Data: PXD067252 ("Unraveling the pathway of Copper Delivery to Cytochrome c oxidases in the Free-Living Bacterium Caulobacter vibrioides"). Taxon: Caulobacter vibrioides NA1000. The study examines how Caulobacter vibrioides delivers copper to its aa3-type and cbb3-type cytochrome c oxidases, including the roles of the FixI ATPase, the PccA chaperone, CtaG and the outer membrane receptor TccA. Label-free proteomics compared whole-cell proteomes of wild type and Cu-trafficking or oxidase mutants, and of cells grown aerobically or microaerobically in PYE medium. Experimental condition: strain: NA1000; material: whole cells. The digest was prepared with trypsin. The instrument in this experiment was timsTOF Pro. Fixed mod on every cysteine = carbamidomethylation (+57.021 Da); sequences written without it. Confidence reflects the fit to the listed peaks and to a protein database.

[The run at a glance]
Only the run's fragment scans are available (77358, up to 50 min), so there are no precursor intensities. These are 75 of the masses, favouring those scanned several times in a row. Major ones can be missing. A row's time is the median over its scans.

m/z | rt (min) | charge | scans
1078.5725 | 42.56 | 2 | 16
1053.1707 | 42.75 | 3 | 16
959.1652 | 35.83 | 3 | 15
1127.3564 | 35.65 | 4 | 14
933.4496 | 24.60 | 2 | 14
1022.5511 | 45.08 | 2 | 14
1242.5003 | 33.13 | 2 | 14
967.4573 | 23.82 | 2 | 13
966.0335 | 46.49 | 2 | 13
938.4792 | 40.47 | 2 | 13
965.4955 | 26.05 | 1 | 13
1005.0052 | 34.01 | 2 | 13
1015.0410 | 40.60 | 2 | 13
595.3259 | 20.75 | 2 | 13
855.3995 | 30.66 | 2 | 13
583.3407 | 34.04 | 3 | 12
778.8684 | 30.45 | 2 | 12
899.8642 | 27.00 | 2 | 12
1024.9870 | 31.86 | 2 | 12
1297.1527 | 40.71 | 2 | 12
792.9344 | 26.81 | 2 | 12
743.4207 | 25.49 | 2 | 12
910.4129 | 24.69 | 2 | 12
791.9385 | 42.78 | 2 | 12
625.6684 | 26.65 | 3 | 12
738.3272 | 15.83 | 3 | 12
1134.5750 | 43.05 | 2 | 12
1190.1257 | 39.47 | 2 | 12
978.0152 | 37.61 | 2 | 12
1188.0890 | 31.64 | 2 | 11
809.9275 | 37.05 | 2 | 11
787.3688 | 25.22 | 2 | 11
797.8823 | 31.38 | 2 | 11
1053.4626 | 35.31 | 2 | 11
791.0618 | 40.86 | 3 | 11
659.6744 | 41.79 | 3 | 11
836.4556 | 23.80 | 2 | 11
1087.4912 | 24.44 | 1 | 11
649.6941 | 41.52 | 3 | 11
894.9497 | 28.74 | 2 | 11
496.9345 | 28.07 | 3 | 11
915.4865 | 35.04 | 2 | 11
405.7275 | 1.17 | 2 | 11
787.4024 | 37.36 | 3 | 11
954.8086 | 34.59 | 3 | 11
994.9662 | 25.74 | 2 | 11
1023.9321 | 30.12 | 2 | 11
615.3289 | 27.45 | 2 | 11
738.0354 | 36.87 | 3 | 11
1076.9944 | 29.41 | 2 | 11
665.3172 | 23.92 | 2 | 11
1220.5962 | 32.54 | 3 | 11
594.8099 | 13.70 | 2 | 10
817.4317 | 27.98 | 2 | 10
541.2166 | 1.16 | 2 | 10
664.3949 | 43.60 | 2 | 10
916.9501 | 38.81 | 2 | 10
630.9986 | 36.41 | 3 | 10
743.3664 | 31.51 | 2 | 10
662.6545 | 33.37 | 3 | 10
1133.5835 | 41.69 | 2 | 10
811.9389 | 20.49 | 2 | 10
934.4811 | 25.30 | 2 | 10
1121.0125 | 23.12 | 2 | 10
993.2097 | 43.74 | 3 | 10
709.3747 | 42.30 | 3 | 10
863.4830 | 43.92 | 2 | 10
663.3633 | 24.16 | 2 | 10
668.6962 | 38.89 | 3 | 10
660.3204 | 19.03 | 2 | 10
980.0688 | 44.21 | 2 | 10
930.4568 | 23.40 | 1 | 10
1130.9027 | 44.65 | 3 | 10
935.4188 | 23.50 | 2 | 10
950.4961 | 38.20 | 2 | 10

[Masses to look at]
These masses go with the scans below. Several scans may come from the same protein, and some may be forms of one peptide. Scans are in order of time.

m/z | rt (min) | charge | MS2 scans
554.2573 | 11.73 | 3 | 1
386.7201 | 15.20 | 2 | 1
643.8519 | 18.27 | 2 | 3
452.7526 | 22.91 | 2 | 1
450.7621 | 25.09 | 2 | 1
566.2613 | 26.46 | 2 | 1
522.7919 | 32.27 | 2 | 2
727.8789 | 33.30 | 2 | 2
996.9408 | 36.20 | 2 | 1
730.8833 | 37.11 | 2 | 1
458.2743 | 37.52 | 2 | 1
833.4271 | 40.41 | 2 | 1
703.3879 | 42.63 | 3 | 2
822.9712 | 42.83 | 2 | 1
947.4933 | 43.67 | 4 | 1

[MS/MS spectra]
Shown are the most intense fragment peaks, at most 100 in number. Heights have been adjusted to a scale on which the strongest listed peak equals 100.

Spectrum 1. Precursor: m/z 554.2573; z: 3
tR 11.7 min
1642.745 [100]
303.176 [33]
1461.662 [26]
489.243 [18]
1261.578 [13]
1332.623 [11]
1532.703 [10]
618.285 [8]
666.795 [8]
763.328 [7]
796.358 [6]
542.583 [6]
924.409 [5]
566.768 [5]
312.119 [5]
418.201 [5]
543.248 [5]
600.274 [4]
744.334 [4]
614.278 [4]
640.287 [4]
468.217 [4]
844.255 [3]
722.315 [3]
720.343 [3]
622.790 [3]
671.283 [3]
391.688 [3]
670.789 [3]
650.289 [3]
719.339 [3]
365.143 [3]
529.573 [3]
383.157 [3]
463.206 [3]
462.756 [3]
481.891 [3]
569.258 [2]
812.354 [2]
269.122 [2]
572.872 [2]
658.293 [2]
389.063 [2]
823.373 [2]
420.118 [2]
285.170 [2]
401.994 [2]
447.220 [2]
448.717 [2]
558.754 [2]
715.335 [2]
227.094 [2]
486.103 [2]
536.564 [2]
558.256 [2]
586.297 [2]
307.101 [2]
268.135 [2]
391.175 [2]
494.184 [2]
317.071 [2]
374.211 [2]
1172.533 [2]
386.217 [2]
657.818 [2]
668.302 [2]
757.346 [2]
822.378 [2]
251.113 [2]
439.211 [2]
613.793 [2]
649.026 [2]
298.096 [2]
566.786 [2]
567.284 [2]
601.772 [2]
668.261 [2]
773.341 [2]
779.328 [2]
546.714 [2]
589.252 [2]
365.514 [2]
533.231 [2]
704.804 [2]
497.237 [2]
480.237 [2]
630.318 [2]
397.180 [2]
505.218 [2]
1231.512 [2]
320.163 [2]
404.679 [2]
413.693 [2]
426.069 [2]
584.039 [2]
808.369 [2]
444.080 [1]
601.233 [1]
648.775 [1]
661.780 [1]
Suggested sequence: QAEAERQETEADQR (99%)
Matched peaks:
* 285.170 = y(2)-H2O
* 303.176 = y(2)
* 312.119 = b(3)-NH3
* 383.157 = b(4)-NH3
* 418.201 = y(3)
* 463.206 = b(8)-NH3^2
* 489.243 = y(4)
* 558.256 = y(9)-NH3^2
* 558.754 = y(9)-NH3^2 13C
* 566.768 = y(9)^2
* 600.274 = y(5)-H2O
* 618.285 = y(5)
* 622.790 = y(10)-NH3^2
* 657.818 = y(11)-H2O^2
* 658.293 = y(11)-NH3^2
* 668.302 = b(6)-NH3
* 670.789 = b(12)-H2O^2
* 671.283 = b(12)-NH3^2
* 719.339 = y(6)
* 722.315 = y(12)-H2O^2
* 796.358 = b(7)-NH3
* 924.409 = b(8)-H2O
* 1172.533 = b(10)
* 1261.578 = y(10)
* 1332.623 = y(11)
* 1461.662 = y(12)
* 1532.703 = y(13)

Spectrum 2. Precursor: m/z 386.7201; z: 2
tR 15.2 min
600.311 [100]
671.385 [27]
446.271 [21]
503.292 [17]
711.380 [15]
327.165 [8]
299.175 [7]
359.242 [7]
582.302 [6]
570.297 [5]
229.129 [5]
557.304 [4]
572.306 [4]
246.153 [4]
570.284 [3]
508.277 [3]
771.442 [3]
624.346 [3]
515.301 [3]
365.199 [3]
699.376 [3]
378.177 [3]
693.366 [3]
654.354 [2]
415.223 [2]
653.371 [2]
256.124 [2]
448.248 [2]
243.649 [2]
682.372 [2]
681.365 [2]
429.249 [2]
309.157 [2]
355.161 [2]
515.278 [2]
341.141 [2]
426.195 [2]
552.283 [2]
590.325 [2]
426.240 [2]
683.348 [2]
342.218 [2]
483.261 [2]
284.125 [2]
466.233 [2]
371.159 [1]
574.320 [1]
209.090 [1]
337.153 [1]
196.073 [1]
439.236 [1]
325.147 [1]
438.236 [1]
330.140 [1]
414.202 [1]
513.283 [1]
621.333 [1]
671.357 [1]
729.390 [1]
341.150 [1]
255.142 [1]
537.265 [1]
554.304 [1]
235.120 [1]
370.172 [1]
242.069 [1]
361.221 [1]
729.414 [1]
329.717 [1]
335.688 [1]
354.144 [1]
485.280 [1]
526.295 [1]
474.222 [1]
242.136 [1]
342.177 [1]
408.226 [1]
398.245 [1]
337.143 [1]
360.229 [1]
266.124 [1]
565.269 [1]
Suggested sequence: APASSLAR (80%)
Matched peaks:
* 229.129 = y(2)-NH3
* 246.153 = y(2)
* 309.157 = b(4)-H2O
* 327.165 = b(4)
* 342.218 = y(3)-NH3
* 359.242 = y(3)
* 414.202 = b(5)
* 429.249 = y(4)-NH3
* 446.271 = y(4)
* 515.301 = y(5)-H2O

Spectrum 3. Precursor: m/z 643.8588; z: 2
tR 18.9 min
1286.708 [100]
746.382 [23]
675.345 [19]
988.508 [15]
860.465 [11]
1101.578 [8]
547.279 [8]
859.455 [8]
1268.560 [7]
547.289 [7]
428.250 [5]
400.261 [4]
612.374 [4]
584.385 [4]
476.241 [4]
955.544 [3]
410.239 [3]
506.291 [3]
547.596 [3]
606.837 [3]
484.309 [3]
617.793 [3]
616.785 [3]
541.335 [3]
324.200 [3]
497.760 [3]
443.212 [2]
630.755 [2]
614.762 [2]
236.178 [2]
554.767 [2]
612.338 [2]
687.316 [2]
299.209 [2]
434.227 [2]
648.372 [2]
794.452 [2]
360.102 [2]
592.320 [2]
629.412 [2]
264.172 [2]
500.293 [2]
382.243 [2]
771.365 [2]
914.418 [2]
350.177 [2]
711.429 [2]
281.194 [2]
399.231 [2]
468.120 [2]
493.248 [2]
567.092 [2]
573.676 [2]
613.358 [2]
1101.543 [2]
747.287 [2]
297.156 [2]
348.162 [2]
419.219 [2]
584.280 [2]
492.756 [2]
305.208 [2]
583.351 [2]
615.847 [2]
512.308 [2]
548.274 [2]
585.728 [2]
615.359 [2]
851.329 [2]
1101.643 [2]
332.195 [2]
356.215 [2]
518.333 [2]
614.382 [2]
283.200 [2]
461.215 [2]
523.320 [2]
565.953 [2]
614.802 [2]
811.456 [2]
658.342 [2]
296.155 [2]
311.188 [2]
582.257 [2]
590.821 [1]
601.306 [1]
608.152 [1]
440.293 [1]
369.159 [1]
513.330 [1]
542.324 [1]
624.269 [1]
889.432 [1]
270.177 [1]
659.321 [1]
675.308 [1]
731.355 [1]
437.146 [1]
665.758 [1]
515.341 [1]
Suggested sequence: GKLEIAQAGSGGAK (99%)
Matched peaks:
* 281.194 = b(3)-H2O
* 299.209 = b(3)
* 332.195 = y(4)
* 356.215 = int. LEI
* 410.239 = b(4)-H2O
* 419.219 = y(5)
* 428.250 = b(4)
* 476.241 = y(6)
* 497.760 = b(11)-H2O^2
* 523.320 = b(5)-H2O
* 541.335 = b(5)
* 547.279 = y(7)
* 606.837 = y(13)-NH3^2
* 612.374 = b(6)
* 675.345 = y(8)
* 746.382 = y(9)
* 794.452 = b(8)-NH3
* 811.456 = b(8)
* 859.455 = y(10)
* 988.508 = y(11)
* 1101.578 = y(12)
* 1286.708 = p

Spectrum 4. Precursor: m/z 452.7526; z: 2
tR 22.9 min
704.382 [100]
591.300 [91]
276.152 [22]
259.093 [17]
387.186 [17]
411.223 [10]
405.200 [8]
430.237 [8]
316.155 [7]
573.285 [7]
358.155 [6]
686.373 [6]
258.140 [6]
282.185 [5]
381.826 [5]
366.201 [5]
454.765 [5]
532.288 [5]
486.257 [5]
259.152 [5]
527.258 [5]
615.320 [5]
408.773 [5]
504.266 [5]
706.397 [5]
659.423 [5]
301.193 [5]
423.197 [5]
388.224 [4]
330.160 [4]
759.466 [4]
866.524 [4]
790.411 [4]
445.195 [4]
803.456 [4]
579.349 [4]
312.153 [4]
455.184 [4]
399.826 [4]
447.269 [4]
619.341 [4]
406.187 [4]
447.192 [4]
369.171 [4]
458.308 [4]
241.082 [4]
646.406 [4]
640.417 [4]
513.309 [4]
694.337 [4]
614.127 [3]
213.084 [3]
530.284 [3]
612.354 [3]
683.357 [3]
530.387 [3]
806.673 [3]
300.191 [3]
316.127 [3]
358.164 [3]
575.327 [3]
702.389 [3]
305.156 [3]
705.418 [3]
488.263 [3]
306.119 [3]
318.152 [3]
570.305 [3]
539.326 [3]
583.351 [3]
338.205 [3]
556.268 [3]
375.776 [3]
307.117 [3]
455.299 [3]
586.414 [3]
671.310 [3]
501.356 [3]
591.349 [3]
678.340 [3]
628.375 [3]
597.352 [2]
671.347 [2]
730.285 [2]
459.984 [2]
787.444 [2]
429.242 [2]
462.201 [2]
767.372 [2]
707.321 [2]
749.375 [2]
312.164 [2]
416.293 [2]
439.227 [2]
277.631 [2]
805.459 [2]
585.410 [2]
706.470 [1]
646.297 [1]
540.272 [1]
Suggested sequence: TVLSVEEK (99%)
Matched peaks:
* 241.082 = int. EE-H2O
* 258.140 = y(2)-H2O
* 259.093 = int. EE
* 276.152 = y(2)
* 300.191 = int. VLS
* 358.164 = int. VEE
* 387.186 = y(3)-H2O
* 405.200 = y(3)
* 445.195 = int. SVEE
* 486.257 = y(4)-H2O
* 504.266 = y(4)
* 573.285 = y(5)-H2O
* 591.300 = y(5)
* 686.373 = y(6)-H2O
* 704.382 = y(6)
* 803.456 = y(7)

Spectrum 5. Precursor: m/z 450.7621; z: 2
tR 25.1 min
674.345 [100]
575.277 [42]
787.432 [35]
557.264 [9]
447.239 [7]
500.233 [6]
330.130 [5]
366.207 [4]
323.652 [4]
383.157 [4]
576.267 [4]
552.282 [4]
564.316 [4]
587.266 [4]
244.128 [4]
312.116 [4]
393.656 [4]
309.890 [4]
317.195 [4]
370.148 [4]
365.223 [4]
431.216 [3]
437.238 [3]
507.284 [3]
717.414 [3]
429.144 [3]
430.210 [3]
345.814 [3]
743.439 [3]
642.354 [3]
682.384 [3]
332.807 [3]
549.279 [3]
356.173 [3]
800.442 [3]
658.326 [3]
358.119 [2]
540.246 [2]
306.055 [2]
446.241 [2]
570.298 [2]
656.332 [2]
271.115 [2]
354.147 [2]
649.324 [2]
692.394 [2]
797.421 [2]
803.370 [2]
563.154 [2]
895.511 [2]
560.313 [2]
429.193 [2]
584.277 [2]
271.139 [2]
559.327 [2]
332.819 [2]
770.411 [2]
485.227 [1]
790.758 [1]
Suggested sequence: LLVEEAAR (99%)
Matched peaks:
* 317.195 = y(3)
* 330.130 = int. EEA
* 446.241 = y(4)
* 557.264 = y(5)-H2O
* 575.277 = y(5)
* 656.332 = y(6)-H2O
* 674.345 = y(6)
* 770.411 = y(7)-NH3
* 787.432 = y(7)

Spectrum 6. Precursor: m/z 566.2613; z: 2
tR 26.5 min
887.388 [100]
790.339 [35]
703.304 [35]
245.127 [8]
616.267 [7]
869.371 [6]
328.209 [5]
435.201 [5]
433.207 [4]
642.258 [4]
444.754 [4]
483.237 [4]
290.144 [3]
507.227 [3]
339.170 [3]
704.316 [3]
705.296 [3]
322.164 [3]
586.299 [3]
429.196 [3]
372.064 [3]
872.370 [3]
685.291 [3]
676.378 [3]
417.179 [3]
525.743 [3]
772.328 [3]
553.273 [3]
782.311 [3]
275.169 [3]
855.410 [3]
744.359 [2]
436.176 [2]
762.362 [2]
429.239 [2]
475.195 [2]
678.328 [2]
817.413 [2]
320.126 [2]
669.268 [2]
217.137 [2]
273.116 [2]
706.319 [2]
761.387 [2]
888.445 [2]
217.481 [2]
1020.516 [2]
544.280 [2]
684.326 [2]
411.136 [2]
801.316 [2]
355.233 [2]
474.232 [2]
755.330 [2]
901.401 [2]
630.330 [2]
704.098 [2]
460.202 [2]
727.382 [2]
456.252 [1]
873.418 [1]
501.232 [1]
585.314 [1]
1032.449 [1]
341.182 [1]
Suggested sequence: MLPSSYYDR (99%)
Matched peaks:
* 217.137 = a(2)
* 245.127 = b(2)
* 273.116 = y(2)-NH3
* 290.144 = y(2)
* 435.201 = y(3)-H2O
* 436.176 = y(3)-NH3
* 616.267 = y(4)
* 685.291 = y(5)-H2O
* 703.304 = y(5)
* 772.328 = y(6)-H2O
* 790.339 = y(6)
* 869.371 = y(7)-H2O
* 887.388 = y(7)

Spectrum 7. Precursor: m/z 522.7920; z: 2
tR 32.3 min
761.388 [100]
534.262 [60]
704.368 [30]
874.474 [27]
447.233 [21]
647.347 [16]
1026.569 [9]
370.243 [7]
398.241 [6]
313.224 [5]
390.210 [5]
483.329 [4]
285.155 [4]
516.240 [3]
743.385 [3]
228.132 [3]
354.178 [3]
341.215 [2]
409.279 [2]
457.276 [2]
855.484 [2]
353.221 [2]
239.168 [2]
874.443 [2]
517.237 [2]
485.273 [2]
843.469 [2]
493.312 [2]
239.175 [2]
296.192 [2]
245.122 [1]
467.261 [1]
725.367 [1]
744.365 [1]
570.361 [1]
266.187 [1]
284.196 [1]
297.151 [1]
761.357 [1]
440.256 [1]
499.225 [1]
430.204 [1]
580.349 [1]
Suggested sequence: GLLGGLSGGASR (99%)
Matched peaks:
* 245.122 = y(2)-NH3
* 266.187 = b(3)-H2O
* 284.196 = b(3)
* 313.224 = a(4)
* 341.215 = b(4)
* 370.243 = a(5)
* 390.210 = y(4)
* 398.241 = b(5)
* 430.204 = y(5)-NH3
* 447.233 = y(5)
* 485.273 = y(11)-H2O^2
* 493.312 = b(6)-H2O
* 517.237 = y(6)-NH3
* 534.262 = y(6)
* 580.349 = b(7)-H2O
* 647.347 = y(7)
* 704.368 = y(8)
* 743.385 = y(9)-H2O
* 744.365 = y(9)-NH3
* 761.388 = y(9)
* 874.474 = y(10)

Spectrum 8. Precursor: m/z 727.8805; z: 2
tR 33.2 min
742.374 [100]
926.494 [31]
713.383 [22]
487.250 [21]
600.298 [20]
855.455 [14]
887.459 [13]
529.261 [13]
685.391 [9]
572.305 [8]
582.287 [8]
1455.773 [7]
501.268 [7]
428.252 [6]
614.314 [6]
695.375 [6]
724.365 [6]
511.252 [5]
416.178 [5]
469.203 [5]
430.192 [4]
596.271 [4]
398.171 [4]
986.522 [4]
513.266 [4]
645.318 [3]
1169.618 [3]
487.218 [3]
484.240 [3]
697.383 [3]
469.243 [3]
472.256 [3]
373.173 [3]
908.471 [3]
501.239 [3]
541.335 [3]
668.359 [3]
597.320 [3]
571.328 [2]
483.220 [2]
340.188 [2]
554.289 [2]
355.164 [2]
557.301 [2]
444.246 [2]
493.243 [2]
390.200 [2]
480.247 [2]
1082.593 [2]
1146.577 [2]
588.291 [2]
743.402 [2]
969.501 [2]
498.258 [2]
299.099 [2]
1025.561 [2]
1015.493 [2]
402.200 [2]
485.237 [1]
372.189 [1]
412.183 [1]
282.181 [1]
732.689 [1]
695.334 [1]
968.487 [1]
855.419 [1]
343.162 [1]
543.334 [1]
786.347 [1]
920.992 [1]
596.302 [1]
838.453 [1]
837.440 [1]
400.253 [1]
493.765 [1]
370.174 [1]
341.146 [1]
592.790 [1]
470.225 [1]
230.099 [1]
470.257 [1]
Suggested sequence: GDLSGVAIPGTPNEK (99%)
Matched peaks:
* 282.181 = int. AIP
* 341.146 = int. PNE
* 355.164 = b(4)-H2O
* 370.174 = int. GTPN
* 372.189 = y(3)-H2O
* 373.173 = b(4)
* 390.200 = y(3)
* 402.200 = a(5)
* 412.183 = b(5)-H2O
* 430.192 = b(5)
* 469.243 = y(4)-H2O
* 470.225 = y(4)-NH3
* 487.250 = y(4)
* 501.268 = a(6)
* 511.252 = b(6)-H2O
* 529.261 = b(6)
* 572.305 = a(7)
* 582.287 = b(7)-H2O
* 588.291 = y(5)
* 596.271 = int. PGTPNE
* 600.298 = b(7)
* 645.318 = y(6)
* 685.391 = a(8)
* 695.375 = b(8)-H2O
* 713.383 = b(8)
* 724.365 = y(7)-H2O
* 742.374 = y(7)
* 837.440 = y(8)-H2O
* 855.455 = y(8)
* 926.494 = y(9)
* 1025.561 = y(10)
* 1082.593 = y(11)
* 1169.618 = y(12)

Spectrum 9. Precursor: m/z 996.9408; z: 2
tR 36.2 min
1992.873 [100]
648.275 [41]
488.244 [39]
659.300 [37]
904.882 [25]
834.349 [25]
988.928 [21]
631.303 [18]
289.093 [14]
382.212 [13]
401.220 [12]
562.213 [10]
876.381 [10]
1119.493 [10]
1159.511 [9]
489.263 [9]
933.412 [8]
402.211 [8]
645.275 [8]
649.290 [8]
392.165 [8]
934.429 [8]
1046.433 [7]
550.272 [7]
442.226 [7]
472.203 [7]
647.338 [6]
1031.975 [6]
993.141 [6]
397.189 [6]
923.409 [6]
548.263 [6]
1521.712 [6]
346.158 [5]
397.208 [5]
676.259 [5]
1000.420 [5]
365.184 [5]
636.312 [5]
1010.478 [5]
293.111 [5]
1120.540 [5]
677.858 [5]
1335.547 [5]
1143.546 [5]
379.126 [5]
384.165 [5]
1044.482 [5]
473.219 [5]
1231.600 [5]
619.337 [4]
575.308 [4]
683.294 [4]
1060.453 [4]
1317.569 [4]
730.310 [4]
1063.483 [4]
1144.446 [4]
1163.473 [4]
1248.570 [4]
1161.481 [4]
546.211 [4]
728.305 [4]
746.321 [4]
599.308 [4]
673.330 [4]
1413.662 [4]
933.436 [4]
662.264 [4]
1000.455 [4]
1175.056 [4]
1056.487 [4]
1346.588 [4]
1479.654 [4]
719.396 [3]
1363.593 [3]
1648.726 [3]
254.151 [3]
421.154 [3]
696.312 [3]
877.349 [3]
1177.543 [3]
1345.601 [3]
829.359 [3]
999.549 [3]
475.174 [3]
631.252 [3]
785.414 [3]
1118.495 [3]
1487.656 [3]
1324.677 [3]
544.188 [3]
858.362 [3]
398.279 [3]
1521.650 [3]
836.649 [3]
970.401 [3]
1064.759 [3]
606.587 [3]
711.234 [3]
Suggested sequence: ALCQWSEGQVWCSPER (99%)
Matched peaks:
* 401.220 = y(3)
* 473.219 = b(4)
* 475.174 = int. CQW
* 488.244 = y(4)
* 631.252 = y(5)-NH3
* 631.303 = a(5)
* 648.275 = y(5)
* 659.300 = b(5)
* 728.305 = b(6)-H2O
* 746.321 = b(6)
* 834.349 = y(6)
* 904.882 = y(14)^2
* 933.436 = y(7)
* 1060.453 = b(9)
* 1118.495 = y(9)
* 1159.511 = b(10)
* 1317.569 = y(11)-NH3
* 1345.601 = b(11)
* 1648.726 = y(13)
* 1992.873 = p

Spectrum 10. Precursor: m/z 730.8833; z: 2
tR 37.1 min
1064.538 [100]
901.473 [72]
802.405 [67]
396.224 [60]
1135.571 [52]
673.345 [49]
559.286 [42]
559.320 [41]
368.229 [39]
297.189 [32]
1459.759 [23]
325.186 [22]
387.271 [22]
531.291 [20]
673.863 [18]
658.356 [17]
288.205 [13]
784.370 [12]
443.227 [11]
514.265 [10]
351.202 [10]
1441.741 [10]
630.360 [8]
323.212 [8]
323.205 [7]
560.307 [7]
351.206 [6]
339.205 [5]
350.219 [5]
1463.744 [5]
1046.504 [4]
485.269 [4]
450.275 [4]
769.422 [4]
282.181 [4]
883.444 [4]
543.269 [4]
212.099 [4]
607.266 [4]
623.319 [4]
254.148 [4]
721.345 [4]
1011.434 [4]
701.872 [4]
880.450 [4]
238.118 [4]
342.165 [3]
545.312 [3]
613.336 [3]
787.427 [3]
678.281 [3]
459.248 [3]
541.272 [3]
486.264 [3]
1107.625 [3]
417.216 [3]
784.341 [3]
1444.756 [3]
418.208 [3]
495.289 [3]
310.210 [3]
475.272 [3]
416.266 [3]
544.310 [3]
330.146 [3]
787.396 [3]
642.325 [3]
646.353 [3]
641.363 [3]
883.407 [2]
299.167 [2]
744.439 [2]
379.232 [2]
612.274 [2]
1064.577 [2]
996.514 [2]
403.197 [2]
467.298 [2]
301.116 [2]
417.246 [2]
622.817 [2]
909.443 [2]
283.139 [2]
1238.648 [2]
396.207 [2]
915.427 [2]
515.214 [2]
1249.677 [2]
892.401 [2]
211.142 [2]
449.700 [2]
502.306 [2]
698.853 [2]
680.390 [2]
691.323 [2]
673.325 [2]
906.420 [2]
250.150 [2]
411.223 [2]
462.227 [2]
Suggested sequence: unidentified
Some peaks fit a peptide that may have been co-isolated: GGPLAYVQDGDVIR [z=2] - y(2) 288.205, b(4) 325.186, y(3) 387.271, b(5) 396.224, b(6) 559.286, y(5) 559.320, b(7) 658.356, y(7) 802.405, y(8) 901.473, y(9) 1064.538, y(10) 1135.571

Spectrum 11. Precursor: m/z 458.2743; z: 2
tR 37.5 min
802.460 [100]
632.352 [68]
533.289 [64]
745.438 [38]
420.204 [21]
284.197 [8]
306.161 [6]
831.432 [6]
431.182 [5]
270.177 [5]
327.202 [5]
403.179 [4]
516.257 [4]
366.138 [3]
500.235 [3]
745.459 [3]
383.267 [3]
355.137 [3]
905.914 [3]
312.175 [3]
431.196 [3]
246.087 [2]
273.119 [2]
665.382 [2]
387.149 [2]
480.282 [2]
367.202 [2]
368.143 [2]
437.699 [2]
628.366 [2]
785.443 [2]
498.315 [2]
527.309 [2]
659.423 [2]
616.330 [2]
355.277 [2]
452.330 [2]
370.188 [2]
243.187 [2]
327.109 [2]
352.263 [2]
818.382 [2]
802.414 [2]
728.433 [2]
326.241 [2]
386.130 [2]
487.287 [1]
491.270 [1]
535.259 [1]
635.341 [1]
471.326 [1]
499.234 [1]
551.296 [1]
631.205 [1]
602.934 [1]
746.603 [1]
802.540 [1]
Suggested sequence: IGLVLNMR (99%)
Matched peaks:
* 284.197 = b(3)
* 306.161 = y(2)
* 327.202 = int. VLN
* 383.267 = b(4)
* 403.179 = y(3)-NH3
* 420.204 = y(3)
* 516.257 = y(4)-NH3
* 533.289 = y(4)
* 632.352 = y(5)
* 745.438 = y(6)
* 785.443 = y(7)-NH3
* 802.460 = y(7)

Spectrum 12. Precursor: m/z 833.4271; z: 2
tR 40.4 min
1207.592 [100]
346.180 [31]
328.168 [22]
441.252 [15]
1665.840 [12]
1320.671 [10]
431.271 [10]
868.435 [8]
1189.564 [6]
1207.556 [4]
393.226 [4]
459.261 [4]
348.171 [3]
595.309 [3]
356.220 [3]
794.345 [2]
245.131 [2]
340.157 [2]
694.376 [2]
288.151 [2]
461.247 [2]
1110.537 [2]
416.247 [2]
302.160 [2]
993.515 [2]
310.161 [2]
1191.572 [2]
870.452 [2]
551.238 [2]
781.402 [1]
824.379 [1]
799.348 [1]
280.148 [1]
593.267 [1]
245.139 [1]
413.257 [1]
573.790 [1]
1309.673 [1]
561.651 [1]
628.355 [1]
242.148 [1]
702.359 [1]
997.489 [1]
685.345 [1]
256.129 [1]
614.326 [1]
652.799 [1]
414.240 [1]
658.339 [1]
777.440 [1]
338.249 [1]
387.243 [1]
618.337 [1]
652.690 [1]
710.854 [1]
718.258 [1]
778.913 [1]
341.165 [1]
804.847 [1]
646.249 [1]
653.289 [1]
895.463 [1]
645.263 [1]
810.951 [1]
Suggested sequence: MITIPNQSSVAMAFR (99%)
Matched peaks:
* 245.131 = b(2)
* 328.168 = b(3)-H2O
* 346.180 = b(3)
* 393.226 = y(3)
* 431.271 = a(4)
* 441.252 = b(4)-H2O
* 459.261 = b(4)
* 595.309 = y(5)
* 694.376 = y(6)
* 702.359 = y(13)-H2O^2
* 781.402 = y(7)
* 868.435 = y(8)
* 1110.537 = y(10)
* 1189.564 = y(11)-H2O
* 1207.592 = y(11)
* 1320.671 = y(12)
* 1665.840 = p

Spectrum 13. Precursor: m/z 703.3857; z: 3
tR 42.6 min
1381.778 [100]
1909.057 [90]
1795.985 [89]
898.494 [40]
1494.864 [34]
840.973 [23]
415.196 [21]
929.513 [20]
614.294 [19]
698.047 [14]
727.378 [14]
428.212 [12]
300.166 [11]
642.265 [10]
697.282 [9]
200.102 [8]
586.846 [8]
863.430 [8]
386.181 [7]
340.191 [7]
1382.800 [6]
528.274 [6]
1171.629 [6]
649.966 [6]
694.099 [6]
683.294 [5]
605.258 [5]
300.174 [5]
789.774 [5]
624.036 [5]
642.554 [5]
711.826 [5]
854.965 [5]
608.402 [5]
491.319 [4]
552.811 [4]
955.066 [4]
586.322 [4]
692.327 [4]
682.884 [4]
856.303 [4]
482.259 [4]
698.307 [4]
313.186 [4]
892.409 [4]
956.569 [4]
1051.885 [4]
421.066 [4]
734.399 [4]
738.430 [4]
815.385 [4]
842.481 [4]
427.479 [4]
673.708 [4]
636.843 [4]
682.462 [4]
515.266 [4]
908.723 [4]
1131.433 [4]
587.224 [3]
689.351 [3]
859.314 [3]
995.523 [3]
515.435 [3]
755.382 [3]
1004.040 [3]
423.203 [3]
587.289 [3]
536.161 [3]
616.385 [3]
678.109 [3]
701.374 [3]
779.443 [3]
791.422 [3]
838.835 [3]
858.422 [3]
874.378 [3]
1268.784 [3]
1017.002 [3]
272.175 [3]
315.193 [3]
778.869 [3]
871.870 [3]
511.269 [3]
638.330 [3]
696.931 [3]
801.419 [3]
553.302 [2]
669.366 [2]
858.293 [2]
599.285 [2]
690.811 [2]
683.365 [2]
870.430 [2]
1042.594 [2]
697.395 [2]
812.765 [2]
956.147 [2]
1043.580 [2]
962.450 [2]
Suggested sequence: AQIDWIPLEIGSVRPTQGK (90%)
Matched peaks:
* 200.102 = b(2)
* 313.186 = b(3)
* 415.196 = int. IDW
* 428.212 = b(4)
* 586.322 = y(11)^2
* 614.294 = b(5)
* 669.366 = y(6)-NH3
* 682.884 = y(13)-NH3^2
* 697.395 = p-H2O^3
* 727.378 = b(6)
* 840.973 = y(15)^2
* 898.494 = y(16)^2
* 929.513 = y(9)
* 1042.594 = y(10)
* 1171.629 = y(11)
* 1381.778 = y(13)
* 1494.864 = y(14)
* 1795.985 = y(16)
* 1909.057 = y(17)

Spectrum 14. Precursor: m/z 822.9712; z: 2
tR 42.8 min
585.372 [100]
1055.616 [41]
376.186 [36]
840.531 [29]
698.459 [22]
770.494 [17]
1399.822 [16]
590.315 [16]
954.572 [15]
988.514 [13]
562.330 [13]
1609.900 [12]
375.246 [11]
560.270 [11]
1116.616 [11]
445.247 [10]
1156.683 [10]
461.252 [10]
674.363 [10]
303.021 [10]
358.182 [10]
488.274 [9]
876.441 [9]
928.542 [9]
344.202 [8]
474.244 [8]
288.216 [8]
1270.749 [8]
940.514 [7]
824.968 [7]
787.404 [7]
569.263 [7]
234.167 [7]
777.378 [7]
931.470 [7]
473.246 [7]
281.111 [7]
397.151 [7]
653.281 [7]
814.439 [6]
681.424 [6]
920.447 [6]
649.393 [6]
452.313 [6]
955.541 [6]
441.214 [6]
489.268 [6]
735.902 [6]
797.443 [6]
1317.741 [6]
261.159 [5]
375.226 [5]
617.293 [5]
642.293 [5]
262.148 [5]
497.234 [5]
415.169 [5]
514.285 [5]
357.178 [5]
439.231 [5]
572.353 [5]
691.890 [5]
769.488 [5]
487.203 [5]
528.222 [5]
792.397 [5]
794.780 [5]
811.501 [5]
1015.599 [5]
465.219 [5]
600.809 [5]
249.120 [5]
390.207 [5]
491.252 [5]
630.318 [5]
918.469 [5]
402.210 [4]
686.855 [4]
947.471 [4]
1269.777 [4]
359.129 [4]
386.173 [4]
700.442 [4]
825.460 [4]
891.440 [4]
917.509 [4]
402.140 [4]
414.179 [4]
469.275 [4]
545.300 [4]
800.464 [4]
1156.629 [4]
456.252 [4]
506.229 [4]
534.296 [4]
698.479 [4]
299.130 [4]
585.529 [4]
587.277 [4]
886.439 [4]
Suggested sequence: VEFLTTNAALPLTVR (99%)
Matched peaks:
* 358.182 = b(3)-H2O
* 376.186 = b(3)
* 469.275 = y(9)-NH3^2
* 489.268 = b(4)
* 491.252 = int. EFLT
* 585.372 = y(5)
* 590.315 = b(5)
* 681.424 = y(6)-NH3
* 698.459 = y(6)
* 769.488 = y(7)
* 787.404 = b(7)-H2O
* 840.531 = y(8)
* 876.441 = b(8)
* 947.471 = b(9)
* 954.572 = y(9)
* 1055.616 = y(10)
* 1156.683 = y(11)
* 1269.777 = y(12)
* 1399.822 = y(13)-NH3

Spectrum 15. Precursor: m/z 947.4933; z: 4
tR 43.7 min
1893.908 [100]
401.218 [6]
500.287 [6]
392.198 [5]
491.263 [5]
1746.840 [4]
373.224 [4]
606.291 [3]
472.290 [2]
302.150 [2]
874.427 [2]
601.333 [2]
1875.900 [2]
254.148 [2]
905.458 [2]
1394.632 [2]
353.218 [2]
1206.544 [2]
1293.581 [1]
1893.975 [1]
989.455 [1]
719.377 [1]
Suggested sequence: no confident match
Some peaks fit a peptide that may have been co-isolated: FPGVVTSGEDWIDVGMGK [z=2] - b(3) 302.150, y(4) 392.198, b(4) 401.218, y(5) 491.263, b(5) 500.287, b(6) 601.333, y(6) 606.291, y(7) 719.377, b(9) 874.427, y(8) 905.458, b(10) 989.455, y(11) 1206.544, y(12) 1293.581, y(13) 1394.632, y(17) 1746.840

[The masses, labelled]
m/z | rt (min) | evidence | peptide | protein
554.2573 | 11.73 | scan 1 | QAEAERQETEADQR | HerA helicase-related ATPase (A0A0H3C2P9)
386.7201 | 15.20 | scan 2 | APASSLAR (uncertain) | Hydroxymethylglutaryl-CoA lyase (A0A0H3C5J6), if the peptide is right
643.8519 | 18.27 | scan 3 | GKLEIAQAGSGGAK | Putative auto-transporter adhesin head GIN domain-containing protein (A0A0H3C707)
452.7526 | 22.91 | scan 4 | TVLSVEEK | Hydroxymethylglutaryl-CoA lyase (A0A0H3C5J6)
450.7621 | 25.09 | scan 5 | LLVEEAAR | NADPH-dependent FMN reductase ArsH (A0A0H3C6Z4)
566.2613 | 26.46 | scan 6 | MLPSSYYDR | NADPH-dependent FMN reductase ArsH (A0A0H3C6Z4)
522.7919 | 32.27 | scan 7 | GLLGGLSGGASR | HerA helicase-related ATPase (A0A0H3C2P9)
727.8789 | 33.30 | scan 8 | GDLSGVAIPGTPNEK | HerA helicase-related ATPase (A0A0H3C2P9)
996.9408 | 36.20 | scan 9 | ALCQWSEGQVWCSPER | NADPH-dependent FMN reductase ArsH (A0A0H3C6Z4)
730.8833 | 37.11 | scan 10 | unassigned | -
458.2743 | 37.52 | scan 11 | IGLVLNMR | Hydroxymethylglutaryl-CoA lyase (A0A0H3C5J6)
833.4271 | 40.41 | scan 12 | MITIPNQSSVAMAFR | NADPH-dependent FMN reductase ArsH (A0A0H3C6Z4)
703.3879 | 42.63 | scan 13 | AQIDWIPLEIGSVRPTQGK | NADPH-dependent FMN reductase ArsH (A0A0H3C6Z4)
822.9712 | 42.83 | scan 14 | VEFLTTNAALPLTVR | Putative auto-transporter adhesin head GIN domain-containing protein (A0A0H3C707)
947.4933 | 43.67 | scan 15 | unassigned | -

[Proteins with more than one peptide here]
- Scans 1, 7 and 8: 3 peptides of HerA helicase-related ATPase (CCNA_00088, A0A0H3C2P9). These scans cover residues 65-79, 434-447 and 499-510 of its 514 residues.
- Scans 3 and 14: 2 peptides of Putative auto-transporter adhesin head GIN domain-containing protein (CCNA_01303, A0A0H3C707). These scans cover residues 47-61 and 149-162 of its 279 residues.
- Scans 4 and 11: 2 peptides of Hydroxymethylglutaryl-CoA lyase (CCNA_00500, A0A0H3C5J6). These scans cover residues 21-28 and 76-83 of its 299 residues. Scan 2 may belong here too.
- Scans 5, 6, 9, 12 and 13: 5 peptides of NADPH-dependent FMN reductase ArsH (CCNA_01574, A0A0H3C6Z4). These scans cover residues 47-54, 89-104, 114-132, 161-175 and 183-191 of its 244 residues.